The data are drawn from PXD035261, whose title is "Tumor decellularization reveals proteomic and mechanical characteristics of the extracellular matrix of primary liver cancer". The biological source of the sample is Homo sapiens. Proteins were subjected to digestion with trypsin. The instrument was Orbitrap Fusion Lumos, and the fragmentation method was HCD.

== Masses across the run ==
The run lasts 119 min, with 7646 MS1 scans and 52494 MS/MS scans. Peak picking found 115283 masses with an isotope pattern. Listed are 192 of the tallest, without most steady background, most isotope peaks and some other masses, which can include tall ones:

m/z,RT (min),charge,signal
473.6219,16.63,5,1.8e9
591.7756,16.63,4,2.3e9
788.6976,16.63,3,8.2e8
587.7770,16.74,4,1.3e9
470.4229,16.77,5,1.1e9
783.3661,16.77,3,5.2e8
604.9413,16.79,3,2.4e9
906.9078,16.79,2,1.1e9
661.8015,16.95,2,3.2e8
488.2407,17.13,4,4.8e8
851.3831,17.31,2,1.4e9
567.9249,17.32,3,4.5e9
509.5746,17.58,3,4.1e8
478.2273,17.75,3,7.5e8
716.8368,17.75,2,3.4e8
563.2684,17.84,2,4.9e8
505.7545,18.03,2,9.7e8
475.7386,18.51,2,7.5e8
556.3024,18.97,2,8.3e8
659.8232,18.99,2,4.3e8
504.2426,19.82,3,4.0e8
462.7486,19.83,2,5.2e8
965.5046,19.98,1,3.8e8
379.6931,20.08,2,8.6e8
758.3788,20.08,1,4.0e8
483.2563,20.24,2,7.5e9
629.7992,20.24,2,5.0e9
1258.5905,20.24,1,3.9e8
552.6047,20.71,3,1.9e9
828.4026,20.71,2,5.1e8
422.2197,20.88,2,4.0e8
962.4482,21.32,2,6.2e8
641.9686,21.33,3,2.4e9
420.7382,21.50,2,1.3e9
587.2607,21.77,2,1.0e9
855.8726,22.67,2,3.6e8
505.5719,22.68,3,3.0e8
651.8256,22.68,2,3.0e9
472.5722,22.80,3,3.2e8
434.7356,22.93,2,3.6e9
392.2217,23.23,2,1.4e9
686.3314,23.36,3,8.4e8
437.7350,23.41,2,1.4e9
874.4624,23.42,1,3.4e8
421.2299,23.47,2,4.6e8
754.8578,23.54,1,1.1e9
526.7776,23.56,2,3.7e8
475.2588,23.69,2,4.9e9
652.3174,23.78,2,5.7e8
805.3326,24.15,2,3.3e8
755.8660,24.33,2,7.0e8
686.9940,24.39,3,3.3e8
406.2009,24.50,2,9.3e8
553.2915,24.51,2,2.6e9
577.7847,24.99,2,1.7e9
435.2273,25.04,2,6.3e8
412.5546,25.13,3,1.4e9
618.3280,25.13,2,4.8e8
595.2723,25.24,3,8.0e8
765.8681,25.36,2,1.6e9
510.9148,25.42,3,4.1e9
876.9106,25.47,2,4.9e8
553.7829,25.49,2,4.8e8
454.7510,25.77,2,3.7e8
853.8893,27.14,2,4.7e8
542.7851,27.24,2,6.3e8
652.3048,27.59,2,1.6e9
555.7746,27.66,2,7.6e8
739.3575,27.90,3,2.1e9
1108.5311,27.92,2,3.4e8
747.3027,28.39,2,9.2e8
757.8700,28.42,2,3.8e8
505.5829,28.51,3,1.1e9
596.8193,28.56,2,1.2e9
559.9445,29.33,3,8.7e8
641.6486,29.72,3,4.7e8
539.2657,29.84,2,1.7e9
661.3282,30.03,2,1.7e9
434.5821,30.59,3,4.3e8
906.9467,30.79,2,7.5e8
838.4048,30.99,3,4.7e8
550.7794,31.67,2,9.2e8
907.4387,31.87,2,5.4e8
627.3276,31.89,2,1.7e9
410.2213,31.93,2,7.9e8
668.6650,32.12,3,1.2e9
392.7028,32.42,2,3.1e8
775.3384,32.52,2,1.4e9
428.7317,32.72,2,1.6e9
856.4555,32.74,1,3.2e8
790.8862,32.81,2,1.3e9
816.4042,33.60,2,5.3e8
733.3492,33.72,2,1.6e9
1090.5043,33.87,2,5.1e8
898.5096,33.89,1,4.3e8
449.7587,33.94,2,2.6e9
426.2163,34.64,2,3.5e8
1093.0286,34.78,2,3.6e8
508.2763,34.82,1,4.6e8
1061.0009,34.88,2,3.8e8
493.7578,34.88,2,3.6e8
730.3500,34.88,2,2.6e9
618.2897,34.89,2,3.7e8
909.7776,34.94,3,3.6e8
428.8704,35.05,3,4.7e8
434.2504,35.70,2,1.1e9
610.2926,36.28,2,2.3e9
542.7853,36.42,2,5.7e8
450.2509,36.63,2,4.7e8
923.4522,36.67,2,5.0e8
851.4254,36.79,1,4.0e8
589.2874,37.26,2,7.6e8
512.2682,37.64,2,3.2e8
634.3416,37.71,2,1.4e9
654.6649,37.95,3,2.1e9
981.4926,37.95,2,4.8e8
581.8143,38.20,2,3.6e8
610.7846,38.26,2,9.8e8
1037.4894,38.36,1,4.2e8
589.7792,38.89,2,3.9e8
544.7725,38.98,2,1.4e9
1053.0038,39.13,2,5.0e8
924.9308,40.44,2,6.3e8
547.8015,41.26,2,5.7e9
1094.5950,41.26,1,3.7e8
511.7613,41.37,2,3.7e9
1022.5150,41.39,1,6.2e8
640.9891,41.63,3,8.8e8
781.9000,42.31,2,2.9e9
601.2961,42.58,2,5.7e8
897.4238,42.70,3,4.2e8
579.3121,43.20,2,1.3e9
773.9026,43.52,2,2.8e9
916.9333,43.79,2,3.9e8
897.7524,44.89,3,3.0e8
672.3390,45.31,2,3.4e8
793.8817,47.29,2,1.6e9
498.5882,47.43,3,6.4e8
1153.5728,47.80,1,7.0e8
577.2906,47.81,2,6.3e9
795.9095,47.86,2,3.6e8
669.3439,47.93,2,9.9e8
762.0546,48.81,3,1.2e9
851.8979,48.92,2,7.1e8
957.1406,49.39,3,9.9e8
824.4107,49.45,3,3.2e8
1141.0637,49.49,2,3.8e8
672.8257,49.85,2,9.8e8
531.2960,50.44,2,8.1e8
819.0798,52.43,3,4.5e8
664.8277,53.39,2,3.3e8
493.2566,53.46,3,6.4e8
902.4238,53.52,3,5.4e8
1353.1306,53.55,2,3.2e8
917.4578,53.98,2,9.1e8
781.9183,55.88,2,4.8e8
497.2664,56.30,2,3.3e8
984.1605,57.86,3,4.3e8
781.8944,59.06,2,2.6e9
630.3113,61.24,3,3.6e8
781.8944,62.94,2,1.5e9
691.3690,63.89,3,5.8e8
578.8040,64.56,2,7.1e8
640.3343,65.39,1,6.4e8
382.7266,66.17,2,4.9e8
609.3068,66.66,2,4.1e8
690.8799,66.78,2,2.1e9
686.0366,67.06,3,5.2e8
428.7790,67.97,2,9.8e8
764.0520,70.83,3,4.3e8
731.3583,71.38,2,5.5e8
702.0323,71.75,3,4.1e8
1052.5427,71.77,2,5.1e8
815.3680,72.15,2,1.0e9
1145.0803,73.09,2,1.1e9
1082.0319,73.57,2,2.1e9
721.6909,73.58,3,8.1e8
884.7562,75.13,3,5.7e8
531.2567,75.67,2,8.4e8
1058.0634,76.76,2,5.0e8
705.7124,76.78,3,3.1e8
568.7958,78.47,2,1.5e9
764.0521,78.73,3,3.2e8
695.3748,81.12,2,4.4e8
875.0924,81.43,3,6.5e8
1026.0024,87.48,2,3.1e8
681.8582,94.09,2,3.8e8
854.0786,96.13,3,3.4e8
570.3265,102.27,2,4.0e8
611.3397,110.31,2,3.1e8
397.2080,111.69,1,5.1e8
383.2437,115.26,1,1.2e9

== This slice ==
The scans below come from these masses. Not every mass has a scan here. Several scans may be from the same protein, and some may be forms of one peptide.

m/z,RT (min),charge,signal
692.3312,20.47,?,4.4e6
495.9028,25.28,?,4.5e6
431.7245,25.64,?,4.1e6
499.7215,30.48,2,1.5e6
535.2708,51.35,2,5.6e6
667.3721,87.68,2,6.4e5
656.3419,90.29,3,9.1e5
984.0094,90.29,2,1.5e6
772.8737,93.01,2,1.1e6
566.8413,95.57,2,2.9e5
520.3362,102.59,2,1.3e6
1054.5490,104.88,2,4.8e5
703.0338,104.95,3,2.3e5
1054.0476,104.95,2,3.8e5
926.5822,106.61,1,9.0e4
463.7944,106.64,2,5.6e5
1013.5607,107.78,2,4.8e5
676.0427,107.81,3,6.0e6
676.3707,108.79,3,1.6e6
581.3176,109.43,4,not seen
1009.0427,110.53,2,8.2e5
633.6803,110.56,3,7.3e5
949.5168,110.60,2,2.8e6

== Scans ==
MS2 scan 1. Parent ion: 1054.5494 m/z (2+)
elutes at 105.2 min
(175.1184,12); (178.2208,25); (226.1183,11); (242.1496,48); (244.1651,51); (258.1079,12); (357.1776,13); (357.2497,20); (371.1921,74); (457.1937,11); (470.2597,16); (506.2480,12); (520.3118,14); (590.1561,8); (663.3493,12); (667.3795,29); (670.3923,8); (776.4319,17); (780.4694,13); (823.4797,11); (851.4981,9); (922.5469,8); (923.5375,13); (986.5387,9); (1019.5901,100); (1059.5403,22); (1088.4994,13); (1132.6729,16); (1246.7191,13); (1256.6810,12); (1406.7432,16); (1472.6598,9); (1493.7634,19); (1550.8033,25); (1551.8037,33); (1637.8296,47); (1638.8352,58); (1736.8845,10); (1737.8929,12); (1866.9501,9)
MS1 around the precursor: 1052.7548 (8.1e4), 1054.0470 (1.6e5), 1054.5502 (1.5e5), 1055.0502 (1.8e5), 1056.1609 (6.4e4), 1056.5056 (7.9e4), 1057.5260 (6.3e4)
Call: IQEVSGSC[+57.0215]NLPAAIFYLPK selected as M+1
Assignment confidence: 99%
What each peak is: 244.17 -> y2 +PK; 357.25 -> y3 +L; 520.31 -> y4 +Y; 667.38 -> y5 +F; 780.47 -> y6 +I; 851.50 -> y7 +A; 922.55 -> y8 +A; 1019.59 -> y9 +P; 1132.67 -> y10 +L; 1246.72 -> y11 +N; 1406.74 -> y12 +C[+57.0215]; 1493.76 -> y13 +S; 1550.80 -> y14 +G; 1637.83 -> y15 +S; 1736.88 -> y16 +V; 242.15 -> b2 +IQ; 371.19 -> b3 +E; 470.26 -> b4 +V; 1088.50 -> b10; 258.11 -> int. QE; 357.18 -> int. QEV; 663.35 -> int. PAAIFY; 1551.80 -> y14 iso1; 1638.84 -> y15 iso1; 1737.89 -> y16 iso1

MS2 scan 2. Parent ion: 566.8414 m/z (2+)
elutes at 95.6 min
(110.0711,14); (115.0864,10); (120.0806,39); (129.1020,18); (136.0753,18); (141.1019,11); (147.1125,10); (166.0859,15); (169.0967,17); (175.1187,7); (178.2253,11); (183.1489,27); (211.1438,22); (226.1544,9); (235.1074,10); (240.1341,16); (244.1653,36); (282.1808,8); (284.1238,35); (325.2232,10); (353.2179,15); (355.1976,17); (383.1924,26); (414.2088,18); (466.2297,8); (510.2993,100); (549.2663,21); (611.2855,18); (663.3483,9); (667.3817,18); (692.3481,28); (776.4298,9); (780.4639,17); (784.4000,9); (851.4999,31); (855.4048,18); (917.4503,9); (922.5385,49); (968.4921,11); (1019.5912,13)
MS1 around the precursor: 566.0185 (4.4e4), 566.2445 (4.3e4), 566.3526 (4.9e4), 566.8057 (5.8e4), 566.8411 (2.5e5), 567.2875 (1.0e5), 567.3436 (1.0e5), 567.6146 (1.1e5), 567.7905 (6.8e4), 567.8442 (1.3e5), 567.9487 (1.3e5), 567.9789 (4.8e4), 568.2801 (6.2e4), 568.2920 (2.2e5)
Call: LPAAIFYLPK
Assignment confidence: 99%
What each peak is: 147.11 -> y1 +K; 244.17 -> y2 +P; 667.38 -> y5 +FYL; 780.46 -> y6 +I; 851.50 -> y7 +A; 922.54 -> y8 +A; 1019.59 -> y9 +P; 510.30 -> y9++; 211.14 -> b2 +LP; 282.18 -> b3 +A; 353.22 -> b4 +A; 776.43 -> b7 +IFY; 129.10 -> y1-H2O; 226.15 -> y2-H2O; 183.15 -> a2; 325.22 -> a4; 141.10 -> int. PA-CO; 169.10 -> int. PA; 240.13 -> int. PAA; 663.35 -> int. PAAIFY; 120.08 -> immonium F; 136.08 -> immonium Y

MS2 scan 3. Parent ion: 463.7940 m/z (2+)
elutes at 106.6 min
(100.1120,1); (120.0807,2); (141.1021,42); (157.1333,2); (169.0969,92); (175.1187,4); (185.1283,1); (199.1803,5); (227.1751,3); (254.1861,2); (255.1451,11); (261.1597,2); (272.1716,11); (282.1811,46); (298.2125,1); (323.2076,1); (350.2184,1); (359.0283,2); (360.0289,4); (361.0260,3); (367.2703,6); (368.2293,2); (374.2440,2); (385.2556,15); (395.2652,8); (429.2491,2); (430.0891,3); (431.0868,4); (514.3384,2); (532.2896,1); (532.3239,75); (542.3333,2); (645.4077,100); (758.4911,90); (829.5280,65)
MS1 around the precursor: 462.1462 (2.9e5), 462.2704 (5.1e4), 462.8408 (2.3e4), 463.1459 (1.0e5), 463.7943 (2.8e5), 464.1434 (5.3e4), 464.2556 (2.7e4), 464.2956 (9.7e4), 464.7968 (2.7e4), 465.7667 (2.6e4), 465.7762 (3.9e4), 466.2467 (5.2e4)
Call: PAILFLPR
Assignment confidence: 99%
What each peak is: 175.12 -> y1 +R; 272.17 -> y2 +P; 385.26 -> y3 +L; 532.32 -> y4 +F; 645.41 -> y5 +L; 323.21 -> y5++; 758.49 -> y6 +I; 829.53 -> y7 +A; 169.10 -> b2 +PA; 282.18 -> b3 +I; 395.27 -> b4 +L; 542.33 -> b5 +F; 255.15 -> y2-NH3; 368.23 -> y3-NH3; 141.10 -> a2; 254.19 -> a3; 367.27 -> a4; 514.34 -> a5; 157.13 -> int. AI-CO; 185.13 -> int. AI; 199.18 -> int. IL-CO; 227.18 -> int. IL; 261.16 -> int. LF; 298.21 -> int. AIL; 374.24 -> int. ILF; 120.08 -> immonium F

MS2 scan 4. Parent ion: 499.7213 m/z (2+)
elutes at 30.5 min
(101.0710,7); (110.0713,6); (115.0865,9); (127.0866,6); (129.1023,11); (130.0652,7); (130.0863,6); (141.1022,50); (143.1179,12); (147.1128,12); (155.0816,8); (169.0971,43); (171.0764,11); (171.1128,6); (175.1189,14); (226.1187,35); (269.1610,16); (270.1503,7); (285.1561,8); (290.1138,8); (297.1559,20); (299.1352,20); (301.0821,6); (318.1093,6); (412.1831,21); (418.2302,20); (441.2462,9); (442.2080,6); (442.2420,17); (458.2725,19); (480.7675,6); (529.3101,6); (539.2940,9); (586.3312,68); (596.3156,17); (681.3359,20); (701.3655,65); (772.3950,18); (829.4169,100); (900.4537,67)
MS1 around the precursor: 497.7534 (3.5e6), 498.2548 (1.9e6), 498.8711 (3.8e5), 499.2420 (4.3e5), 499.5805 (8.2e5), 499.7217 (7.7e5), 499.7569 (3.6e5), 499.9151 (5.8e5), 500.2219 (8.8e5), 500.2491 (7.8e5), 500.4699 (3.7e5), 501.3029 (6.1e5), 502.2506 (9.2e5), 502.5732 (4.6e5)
Call: DW[+15.9949]SHYFK
Assignment confidence: 40%
Close rivals: something unlisted (prob. 60%)
What each peak is: 147.11 -> y1 +K; 681.34 -> y5; 442.21 -> y6++ +W[+15.9949]; 318.11 -> b2 +DW[+15.9949]; 129.10 -> y1-H2O; 130.09 -> y1-NH3; 290.11 -> a2; 110.07 -> immonium H

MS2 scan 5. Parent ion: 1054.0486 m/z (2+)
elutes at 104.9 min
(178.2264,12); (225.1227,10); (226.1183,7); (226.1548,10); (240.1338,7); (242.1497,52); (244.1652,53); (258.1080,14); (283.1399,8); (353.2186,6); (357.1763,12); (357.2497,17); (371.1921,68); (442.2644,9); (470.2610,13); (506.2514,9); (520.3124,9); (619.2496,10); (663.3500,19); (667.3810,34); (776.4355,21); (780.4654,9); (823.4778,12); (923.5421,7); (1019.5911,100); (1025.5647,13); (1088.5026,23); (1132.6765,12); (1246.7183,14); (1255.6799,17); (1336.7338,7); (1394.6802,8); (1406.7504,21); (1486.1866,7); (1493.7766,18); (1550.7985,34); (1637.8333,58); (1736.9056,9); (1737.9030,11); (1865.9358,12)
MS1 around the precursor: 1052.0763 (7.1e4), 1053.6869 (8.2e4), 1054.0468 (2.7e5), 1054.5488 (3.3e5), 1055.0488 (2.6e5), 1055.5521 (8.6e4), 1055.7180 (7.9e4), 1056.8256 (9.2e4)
Against scan 2, this peptide measures about 974.41 Da heavier. Shared peaks include that scan's y2, y5, y6 and y9.
Call: IQEVSGSC[+57.0215]NLPAAIFYLPK
Assignment confidence: 99%
What each peak is: 244.17 -> y2 +PK; 357.25 -> y3 +L; 520.31 -> y4 +Y; 667.38 -> y5 +F; 780.47 -> y6 +I; 1019.59 -> y9 +PAA; 1132.68 -> y10 +L; 1246.72 -> y11 +N; 1406.75 -> y12 +C[+57.0215]; 1493.78 -> y13 +S; 1550.80 -> y14 +G; 1637.83 -> y15 +S; 1736.91 -> y16 +V; 1865.94 -> y17 +E; 242.15 -> b2 +IQ; 371.19 -> b3 +E; 470.26 -> b4 +V; 1088.50 -> b10; 226.15 -> y2-H2O; 225.12 -> b2-NH3; 442.26 -> a4; 240.13 -> int. PAA; 258.11 -> int. QE; 353.22 -> int. LPAA; 357.18 -> int. QEV; 663.35 -> int. PAAIFY; 1737.90 -> y16 iso1

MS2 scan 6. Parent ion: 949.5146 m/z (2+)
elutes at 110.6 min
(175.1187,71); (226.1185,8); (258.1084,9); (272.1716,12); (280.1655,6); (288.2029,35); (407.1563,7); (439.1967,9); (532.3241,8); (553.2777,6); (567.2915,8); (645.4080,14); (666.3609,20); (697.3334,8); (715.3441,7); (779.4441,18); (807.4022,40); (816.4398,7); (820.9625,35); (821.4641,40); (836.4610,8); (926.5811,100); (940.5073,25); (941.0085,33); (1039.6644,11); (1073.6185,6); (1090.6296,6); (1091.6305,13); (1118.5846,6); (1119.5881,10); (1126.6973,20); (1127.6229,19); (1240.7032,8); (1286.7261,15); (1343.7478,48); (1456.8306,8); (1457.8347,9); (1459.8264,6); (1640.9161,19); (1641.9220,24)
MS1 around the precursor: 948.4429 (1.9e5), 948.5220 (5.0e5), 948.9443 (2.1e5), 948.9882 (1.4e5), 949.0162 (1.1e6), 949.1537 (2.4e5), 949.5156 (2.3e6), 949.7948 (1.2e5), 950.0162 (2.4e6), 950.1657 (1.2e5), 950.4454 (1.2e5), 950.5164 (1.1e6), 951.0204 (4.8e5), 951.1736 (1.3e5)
Relative to scan 3, this peptide measures about 971.44 Da heavier. Shared peaks include that scan's y1, y2, y4 and y5.
Call: QEPSLGC[+57.0215]SIPAILFLPR
Assignment confidence: 99%
What each peak is: 175.12 -> y1 +R; 272.17 -> y2 +P; 532.32 -> y4 +FL; 645.41 -> y5 +L; 926.58 -> y8 +PAI; 1039.66 -> y9 +I; 1126.70 -> y10 +S; 1286.73 -> y11 +C[+57.0215]; 1343.75 -> y12 +G; 1456.83 -> y13 +L; 1640.92 -> y15 +PS; 820.96 -> y15++; 258.11 -> b2 +QE; 940.51 -> p-H2O++; 821.46 -> y15++ iso1; 941.01 -> p-H2O++ iso1; 1457.83 -> y13 iso1; 1641.92 -> y15 iso1

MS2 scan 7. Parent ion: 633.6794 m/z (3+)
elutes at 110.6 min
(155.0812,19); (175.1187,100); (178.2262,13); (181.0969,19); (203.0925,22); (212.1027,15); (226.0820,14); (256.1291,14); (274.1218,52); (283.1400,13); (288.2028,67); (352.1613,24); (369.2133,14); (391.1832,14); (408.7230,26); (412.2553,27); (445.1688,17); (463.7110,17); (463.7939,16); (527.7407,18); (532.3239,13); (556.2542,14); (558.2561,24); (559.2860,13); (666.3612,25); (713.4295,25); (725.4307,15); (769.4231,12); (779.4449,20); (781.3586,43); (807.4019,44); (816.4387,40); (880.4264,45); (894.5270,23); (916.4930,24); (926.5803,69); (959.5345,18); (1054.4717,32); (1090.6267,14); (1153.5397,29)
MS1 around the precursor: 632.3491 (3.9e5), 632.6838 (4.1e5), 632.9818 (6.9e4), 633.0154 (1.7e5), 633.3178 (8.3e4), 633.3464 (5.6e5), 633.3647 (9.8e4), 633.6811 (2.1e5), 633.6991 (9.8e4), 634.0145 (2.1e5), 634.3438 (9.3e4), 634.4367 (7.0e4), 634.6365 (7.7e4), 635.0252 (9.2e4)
Call: QEPSLGC[+57.0215]SIPAILFLPR selected as M+1
Assignment confidence: 45%
Close rivals: something unlisted (prob. 55%)
What each peak is: 175.12 -> y1 +R; 532.32 -> y4 +FLP; 926.58 -> y8; 463.79 -> y8++

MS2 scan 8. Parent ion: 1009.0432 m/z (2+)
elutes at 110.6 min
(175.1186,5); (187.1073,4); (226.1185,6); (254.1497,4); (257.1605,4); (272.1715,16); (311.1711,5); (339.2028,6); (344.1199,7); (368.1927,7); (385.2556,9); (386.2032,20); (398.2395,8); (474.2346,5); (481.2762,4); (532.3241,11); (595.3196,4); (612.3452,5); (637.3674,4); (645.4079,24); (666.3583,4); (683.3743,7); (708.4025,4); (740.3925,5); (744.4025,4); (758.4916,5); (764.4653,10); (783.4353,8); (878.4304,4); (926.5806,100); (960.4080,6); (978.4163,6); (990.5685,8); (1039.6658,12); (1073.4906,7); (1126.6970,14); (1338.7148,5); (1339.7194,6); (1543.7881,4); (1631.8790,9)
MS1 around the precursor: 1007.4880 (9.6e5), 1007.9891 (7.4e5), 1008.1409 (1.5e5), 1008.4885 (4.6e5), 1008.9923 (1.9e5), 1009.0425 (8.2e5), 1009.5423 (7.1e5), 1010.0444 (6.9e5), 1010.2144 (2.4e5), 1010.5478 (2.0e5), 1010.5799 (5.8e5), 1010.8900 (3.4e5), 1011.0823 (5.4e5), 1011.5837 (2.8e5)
Relative to scan 6, this peptide measures about 119.06 Da heavier. The peaks in common include scan 6's y1, y2, y4, y5, y8, y9 and y10.
Call: KQEPSLGC[+47.9847]SIPAILFLPR
Assignment confidence: 90%
What each peak is: 175.12 -> y1 +R; 272.17 -> y2 +P; 385.26 -> y3 +L; 532.32 -> y4 +F; 645.41 -> y5 +L; 758.49 -> y6 +I; 926.58 -> y8 +PA; 1039.67 -> y9 +I; 1126.70 -> y10 +S; 1631.88 -> y15; 257.16 -> b2 +KQ; 386.20 -> b3 +E; 683.37 -> b6 +PSL; 740.39 -> b7 +G; 978.42 -> b9 +C[+47.9847]S; 368.19 -> b3-H2O; 960.41 -> b9-H2O; 1073.49 -> b10-H2O

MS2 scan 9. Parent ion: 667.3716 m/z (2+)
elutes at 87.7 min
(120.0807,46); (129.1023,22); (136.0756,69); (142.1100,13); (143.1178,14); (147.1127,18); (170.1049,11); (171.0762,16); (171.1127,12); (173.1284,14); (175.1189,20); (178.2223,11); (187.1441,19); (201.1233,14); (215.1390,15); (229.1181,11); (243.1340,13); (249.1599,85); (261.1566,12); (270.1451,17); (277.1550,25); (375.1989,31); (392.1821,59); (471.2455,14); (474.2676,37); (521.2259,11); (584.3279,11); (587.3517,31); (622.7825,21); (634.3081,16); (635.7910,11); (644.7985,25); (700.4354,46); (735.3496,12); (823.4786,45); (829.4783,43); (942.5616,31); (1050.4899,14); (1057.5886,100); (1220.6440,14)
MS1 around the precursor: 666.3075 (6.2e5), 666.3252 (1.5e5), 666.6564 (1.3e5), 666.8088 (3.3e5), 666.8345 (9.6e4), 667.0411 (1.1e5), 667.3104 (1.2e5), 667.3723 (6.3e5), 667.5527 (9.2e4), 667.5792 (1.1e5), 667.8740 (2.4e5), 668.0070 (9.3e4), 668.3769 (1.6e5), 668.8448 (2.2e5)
Call: LYDLELIVNNK
Assignment confidence: 99%
What each peak is: 147.11 -> y1 +K; 261.16 -> y2 +N; 375.20 -> y3 +N; 474.27 -> y4 +V; 587.35 -> y5 +I; 700.44 -> y6 +L; 829.48 -> y7 +E; 942.56 -> y8 +L; 1057.59 -> y9 +D; 1220.64 -> y10 +Y; 277.16 -> b2 +LY; 392.18 -> b3 +D; 634.31 -> b5 +LE; 129.10 -> y1-H2O; 249.16 -> a2; 201.12 -> int. DL-CO; 215.14 -> int. LE-CO; 229.12 -> int. DL; 243.13 -> int. LE; 471.25 -> int. DLEL; 521.23 -> int. YDLE; 136.08 -> immonium Y

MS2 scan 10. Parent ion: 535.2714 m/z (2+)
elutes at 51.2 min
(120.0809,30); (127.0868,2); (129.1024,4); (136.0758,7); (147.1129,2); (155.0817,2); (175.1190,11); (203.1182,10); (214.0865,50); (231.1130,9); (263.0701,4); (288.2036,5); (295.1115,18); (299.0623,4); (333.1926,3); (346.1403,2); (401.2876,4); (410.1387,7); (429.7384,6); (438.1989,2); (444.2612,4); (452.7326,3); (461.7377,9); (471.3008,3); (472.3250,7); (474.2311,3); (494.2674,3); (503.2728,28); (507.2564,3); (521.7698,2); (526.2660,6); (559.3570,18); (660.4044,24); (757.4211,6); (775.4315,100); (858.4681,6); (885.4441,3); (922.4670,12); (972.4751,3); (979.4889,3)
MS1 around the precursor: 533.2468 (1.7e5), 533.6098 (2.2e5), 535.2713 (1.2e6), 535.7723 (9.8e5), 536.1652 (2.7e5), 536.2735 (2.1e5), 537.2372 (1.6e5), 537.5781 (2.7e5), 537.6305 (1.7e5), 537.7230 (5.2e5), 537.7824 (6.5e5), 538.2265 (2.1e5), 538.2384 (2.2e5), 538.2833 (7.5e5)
Call: FM[+15.9949]DTSALIR
Assignment confidence: 99%
What each peak is: 175.12 -> y1 +R; 288.20 -> y2 +I; 401.29 -> y3 +L; 472.33 -> y4 +A; 559.36 -> y5 +S; 660.40 -> y6 +T; 775.43 -> y7 +D; 922.47 -> y8 +M[+15.9949]; 461.74 -> y8++; 295.11 -> b2 +FM[+15.9949]; 410.14 -> b3 +D; 757.42 -> y7-H2O; 858.47 -> y8-CH4SO; 429.74 -> y8-CH4SO++; 452.73 -> y8-H2O++; 231.11 -> b2-CH4SO; 346.14 -> b3-CH4SO; 503.27 -> p-CH4SO++; 526.27 -> p-H2O++; 263.07 -> int. M[+15.9949]D; 120.08 -> immonium F

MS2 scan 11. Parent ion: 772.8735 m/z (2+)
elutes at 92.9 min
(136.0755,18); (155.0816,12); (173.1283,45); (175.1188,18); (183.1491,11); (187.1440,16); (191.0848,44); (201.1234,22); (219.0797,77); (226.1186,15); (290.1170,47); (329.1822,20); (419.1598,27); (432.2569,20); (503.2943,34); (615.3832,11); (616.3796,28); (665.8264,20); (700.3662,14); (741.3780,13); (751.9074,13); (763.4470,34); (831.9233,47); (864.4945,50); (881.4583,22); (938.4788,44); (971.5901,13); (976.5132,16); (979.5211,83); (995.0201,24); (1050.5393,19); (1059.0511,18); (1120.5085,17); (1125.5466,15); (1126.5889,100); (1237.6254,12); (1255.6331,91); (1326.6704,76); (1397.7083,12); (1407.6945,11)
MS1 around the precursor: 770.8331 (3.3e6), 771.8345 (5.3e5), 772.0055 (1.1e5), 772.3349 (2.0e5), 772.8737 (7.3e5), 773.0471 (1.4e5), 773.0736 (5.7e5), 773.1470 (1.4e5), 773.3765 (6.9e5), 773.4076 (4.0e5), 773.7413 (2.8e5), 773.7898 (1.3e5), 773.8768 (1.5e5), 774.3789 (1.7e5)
Call: M[+15.9949]AAEFDTFLASGLR
Assignment confidence: 99%
What each peak is: 175.12 -> y1 +R; 432.26 -> y4 +SGL; 503.29 -> y5 +A; 616.38 -> y6 +L; 763.45 -> y7 +F; 864.49 -> y8 +T; 979.52 -> y9 +D; 1126.59 -> y10 +F; 1255.63 -> y11 +E; 1326.67 -> y12 +A; 1397.71 -> y13 +A; 219.08 -> b2 +M[+15.9949]A; 290.12 -> b3 +A; 419.16 -> b4 +E; 1237.63 -> y11-H2O; 155.08 -> b2-CH4SO; 226.12 -> b3-CH4SO; 191.08 -> a2; 329.18 -> int. LASG

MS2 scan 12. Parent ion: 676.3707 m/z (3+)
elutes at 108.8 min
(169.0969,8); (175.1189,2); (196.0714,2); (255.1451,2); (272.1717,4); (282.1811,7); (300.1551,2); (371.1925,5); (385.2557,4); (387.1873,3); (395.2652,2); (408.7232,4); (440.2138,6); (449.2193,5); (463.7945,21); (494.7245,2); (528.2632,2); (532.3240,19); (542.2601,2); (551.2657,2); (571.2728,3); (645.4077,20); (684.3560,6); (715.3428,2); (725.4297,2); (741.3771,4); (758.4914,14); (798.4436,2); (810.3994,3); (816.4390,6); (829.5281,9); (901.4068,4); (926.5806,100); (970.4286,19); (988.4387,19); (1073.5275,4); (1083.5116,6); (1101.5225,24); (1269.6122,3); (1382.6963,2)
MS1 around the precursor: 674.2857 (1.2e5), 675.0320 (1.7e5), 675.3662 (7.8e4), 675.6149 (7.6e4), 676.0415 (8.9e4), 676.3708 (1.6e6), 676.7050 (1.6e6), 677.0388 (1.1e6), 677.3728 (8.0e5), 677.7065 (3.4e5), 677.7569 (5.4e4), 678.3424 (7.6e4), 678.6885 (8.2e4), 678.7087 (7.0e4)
Against scan 8, the neutral mass is about 10.02 Da heavier. The peaks in common include that scan's y1, y2, y3, y4, y5, y6 and y8. Moved by the same mass: scan 8's b9 to 988.44.
Call: KQ[+0.9840]EPSLGC[+57.0215]SIPAILFLPR
Assignment confidence: 98%
What each peak is: 175.12 -> y1 +R; 272.17 -> y2 +P; 385.26 -> y3 +L; 532.32 -> y4 +F; 645.41 -> y5 +L; 758.49 -> y6 +I; 829.53 -> y7 +A; 926.58 -> y8 +P; 463.79 -> y8++; 387.19 -> b3 +KQ[+0.9840]E; 571.27 -> b5 +PS; 684.36 -> b6 +L; 741.38 -> b7 +G; 371.19 -> b7++; 901.41 -> b8 +C[+57.0215]; 988.44 -> b9 +S; 494.72 -> b9++; 1101.52 -> b10 +I; 551.27 -> b10++; 1269.61 -> b12 +PA; 1382.70 -> b13 +I; 255.15 -> y2-NH3; 970.43 -> b9-H2O; 1083.51 -> b10-H2O; 542.26 -> b10-H2O++; 1073.53 -> a10; 169.10 -> int. PA; 282.18 -> int. IPA; 395.27 -> int. IPAI

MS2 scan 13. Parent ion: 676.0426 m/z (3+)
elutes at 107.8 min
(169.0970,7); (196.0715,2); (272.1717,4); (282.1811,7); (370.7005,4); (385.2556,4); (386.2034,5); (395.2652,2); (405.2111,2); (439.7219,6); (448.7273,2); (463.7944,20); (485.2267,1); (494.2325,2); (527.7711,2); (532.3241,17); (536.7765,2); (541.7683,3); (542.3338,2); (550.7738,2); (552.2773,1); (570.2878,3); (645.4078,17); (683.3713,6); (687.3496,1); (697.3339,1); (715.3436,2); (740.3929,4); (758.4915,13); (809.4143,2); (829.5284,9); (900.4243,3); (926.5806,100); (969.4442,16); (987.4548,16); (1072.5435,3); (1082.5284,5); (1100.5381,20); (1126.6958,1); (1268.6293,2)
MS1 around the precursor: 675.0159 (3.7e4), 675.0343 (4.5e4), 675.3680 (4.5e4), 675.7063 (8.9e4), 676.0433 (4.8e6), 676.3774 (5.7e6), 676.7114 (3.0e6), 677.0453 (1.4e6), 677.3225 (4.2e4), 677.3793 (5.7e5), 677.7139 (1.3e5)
Relative to scan 12, this peptide measures about 0.98 Da lighter. The peaks in common include that scan's y2, y3, y4, y5, y6, y7, y8 and y8++. Moved by the same mass, divided by the ion's charge: that scan's b3 to 386.20, b5 to 570.29, b6 to 683.37, b7 to 740.39, b7++ to 370.70.
Call: KQEPSLGC[+57.0215]SIPAILFLPR
Assignment confidence: 99%
What each peak is: 272.17 -> y2 +PR; 385.26 -> y3 +L; 532.32 -> y4 +F; 645.41 -> y5 +L; 758.49 -> y6 +I; 829.53 -> y7 +A; 926.58 -> y8 +P; 463.79 -> y8++; 1126.70 -> y10 +SI; 386.20 -> b3 +KQE; 570.29 -> b5 +PS; 683.37 -> b6 +L; 740.39 -> b7 +G; 370.70 -> b7++; 900.42 -> b8 +C[+57.0215]; 987.45 -> b9 +S; 494.23 -> b9++; 1100.54 -> b10 +I; 550.77 -> b10++; 1268.63 -> b12 +PA; 552.28 -> b5-H2O; 969.44 -> b9-H2O; 485.23 -> b9-H2O++; 1082.53 -> b10-H2O; 541.77 -> b10-H2O++; 1072.54 -> a10; 169.10 -> int. PA; 282.18 -> int. IPA; 395.27 -> int. IPAI; 542.33 -> int. PAILF

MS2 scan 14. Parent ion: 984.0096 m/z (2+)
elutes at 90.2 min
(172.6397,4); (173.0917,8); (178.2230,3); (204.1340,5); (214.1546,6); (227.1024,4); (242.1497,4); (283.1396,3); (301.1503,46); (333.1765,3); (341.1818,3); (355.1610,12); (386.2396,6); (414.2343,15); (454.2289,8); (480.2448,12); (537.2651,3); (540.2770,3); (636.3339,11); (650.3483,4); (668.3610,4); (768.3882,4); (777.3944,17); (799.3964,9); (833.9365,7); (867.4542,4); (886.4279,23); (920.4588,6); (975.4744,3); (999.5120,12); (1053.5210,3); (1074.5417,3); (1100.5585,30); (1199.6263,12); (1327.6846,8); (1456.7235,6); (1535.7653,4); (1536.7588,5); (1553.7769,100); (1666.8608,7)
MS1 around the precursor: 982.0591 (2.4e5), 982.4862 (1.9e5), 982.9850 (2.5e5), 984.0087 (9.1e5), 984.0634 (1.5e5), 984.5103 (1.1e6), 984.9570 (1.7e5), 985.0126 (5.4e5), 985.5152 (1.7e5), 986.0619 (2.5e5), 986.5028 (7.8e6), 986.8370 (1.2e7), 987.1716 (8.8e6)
Call: TAQLPEQVTLSYGVFEGK
Assignment confidence: 99%
What each peak is: 204.13 -> y2 +GK; 333.18 -> y3 +E; 480.24 -> y4 +F; 636.33 -> y6 +GV; 799.40 -> y7 +Y; 886.43 -> y8 +S; 999.51 -> y9 +L; 1100.56 -> y10 +T; 1199.63 -> y11 +V; 1327.68 -> y12 +Q; 1456.72 -> y13 +E; 1553.78 -> y14 +P; 777.39 -> y14++; 1666.86 -> y15 +L; 833.94 -> y15++; 173.09 -> b2 +TA; 301.15 -> b3 +Q; 414.23 -> b4 +L; 768.39 -> b7 +PEQ; 867.45 -> b8 +V; 1535.77 -> y14-H2O; 1536.76 -> y14-NH3; 283.14 -> b3-H2O; 386.24 -> a4; 214.15 -> int. QL-CO; 227.10 -> int. PE; 242.15 -> int. QL; 355.16 -> int. PEQ; 454.23 -> int. PEQV; 668.36 -> int. PEQVTL

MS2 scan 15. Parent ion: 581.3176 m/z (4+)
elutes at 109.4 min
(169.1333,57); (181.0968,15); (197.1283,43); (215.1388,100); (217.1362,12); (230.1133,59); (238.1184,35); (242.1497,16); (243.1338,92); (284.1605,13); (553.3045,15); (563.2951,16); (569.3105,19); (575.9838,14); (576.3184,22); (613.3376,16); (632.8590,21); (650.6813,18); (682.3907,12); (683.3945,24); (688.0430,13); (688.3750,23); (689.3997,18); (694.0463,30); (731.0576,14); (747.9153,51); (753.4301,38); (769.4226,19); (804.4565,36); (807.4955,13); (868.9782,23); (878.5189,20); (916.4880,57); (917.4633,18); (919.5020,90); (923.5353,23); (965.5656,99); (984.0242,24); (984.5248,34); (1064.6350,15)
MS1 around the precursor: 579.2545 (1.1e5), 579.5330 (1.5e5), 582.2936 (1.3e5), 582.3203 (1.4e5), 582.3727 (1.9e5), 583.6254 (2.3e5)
Call: LQ[+0.9840]LETEIEALKEELLFM[+15.9949]KK
Assignment confidence: 95%
What each peak is: 569.31 -> y4; 682.39 -> y5 +L; 683.39 -> y11++; 747.92 -> y12++ +E; 804.46 -> y13++ +I; 868.98 -> y14++ +E; 919.50 -> y15++ +T; 613.34 -> y15+++; 984.02 -> y16++ +E; 694.05 -> y17+++ +L; 243.13 -> b2 +LQ[+0.9840]; 215.14 -> a2; 984.52 -> y16++ iso1

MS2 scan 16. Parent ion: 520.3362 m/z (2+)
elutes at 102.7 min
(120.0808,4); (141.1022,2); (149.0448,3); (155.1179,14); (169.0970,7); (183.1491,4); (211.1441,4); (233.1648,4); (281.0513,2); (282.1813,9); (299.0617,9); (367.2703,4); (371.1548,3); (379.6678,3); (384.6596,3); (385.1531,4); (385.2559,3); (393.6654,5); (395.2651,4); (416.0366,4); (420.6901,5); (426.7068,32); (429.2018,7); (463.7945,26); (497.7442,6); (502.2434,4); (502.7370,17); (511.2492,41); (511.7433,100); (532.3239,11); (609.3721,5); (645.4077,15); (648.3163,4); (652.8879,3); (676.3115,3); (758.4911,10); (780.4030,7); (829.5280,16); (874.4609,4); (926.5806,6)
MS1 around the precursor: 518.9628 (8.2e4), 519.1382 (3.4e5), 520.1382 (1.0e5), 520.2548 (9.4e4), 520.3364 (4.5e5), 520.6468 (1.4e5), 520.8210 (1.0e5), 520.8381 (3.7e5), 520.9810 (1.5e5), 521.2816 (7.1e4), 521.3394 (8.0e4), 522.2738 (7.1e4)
Compared with scan 3, this peptide measures about 113.08 Da heavier. Shared peaks include that scan's y3, y4, y5, y6 and y7. Shifted by that mass: scan 3's b2 to 282.18 (b3 here), b3 to 395.27 (b4 here).
Call: IPAILFLPR
Assignment confidence: 99%
What each peak is: 385.26 -> y3 +LPR; 532.32 -> y4 +F; 645.41 -> y5 +L; 758.49 -> y6 +I; 829.53 -> y7 +A; 926.58 -> y8 +P; 463.79 -> y8++; 211.14 -> b2 +IP; 282.18 -> b3 +A; 395.27 -> b4 +I; 183.15 -> a2; 367.27 -> a4; 120.08 -> immonium F

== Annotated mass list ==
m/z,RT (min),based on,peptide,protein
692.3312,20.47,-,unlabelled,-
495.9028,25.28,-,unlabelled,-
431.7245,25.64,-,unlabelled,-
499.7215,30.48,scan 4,DW[+15.9949]SHYFK (only a guess),"KRT18 (or a close relative), if the peptide is right"
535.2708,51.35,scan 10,FM[+15.9949]DTSALIR,MFNG
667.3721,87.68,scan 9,LYDLELIVNNK,BAAT
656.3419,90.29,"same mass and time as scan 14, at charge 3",TAQLPEQVTLSYGVFEGK,MFNG
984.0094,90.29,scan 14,TAQLPEQVTLSYGVFEGK,MFNG
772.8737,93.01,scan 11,M[+15.9949]AAEFDTFLASGLR,MFNG
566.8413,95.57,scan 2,LPAAIFYLPK,CCL25
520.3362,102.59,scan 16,IPAILFLPR,CCL21
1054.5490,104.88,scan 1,IQEVSGSC[+57.0215]NLPAAIFYLPK selected as M+1,CCL25
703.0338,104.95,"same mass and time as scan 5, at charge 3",IQEVSGSC[+57.0215]NLPAAIFYLPK,CCL25
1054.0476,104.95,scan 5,IQEVSGSC[+57.0215]NLPAAIFYLPK,CCL25
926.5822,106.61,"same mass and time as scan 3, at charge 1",PAILFLPR,CCL21
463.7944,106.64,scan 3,PAILFLPR,CCL21
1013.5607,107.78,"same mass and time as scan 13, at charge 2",KQEPSLGC[+57.0215]SIPAILFLPR,CCL21
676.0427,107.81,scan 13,KQEPSLGC[+57.0215]SIPAILFLPR,CCL21
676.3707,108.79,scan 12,KQ[+0.9840]EPSLGC[+57.0215]SIPAILFLPR,CCL21
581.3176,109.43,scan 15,LQ[+0.9840]LETEIEALKEELLFM[+15.9949]KK,KRT18 (or a close relative)
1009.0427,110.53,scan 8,KQEPSLGC[+47.9847]SIPAILFLPR,CCL21
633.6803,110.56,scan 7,QEPSLGC[+57.0215]SIPAILFLPR selected as M+1 (only a guess),"CCL21, if the peptide is right"
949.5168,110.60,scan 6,QEPSLGC[+57.0215]SIPAILFLPR,CCL21

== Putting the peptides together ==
- Scans 1, 2 and 5: 2 peptides of C-C motif chemokine 25 (CCL25, O15444). These scans cover residues 51-69 of its 150 residues.
- Scans 3, 6, 8, 12, 13 and 16: 4 peptides of C-C motif chemokine 21 (CCL21, O00585). These scans cover residues 50-67 of its 134 residues. Scan 7 may belong here too.
- Scans 10, 11 and 14: 3 peptides of Beta-1,3-N-acetylglucosaminyltransferase manic fringe (MFNG, O00587). These scans cover residues 123-136, 220-228 and 265-282 of its 321 residues.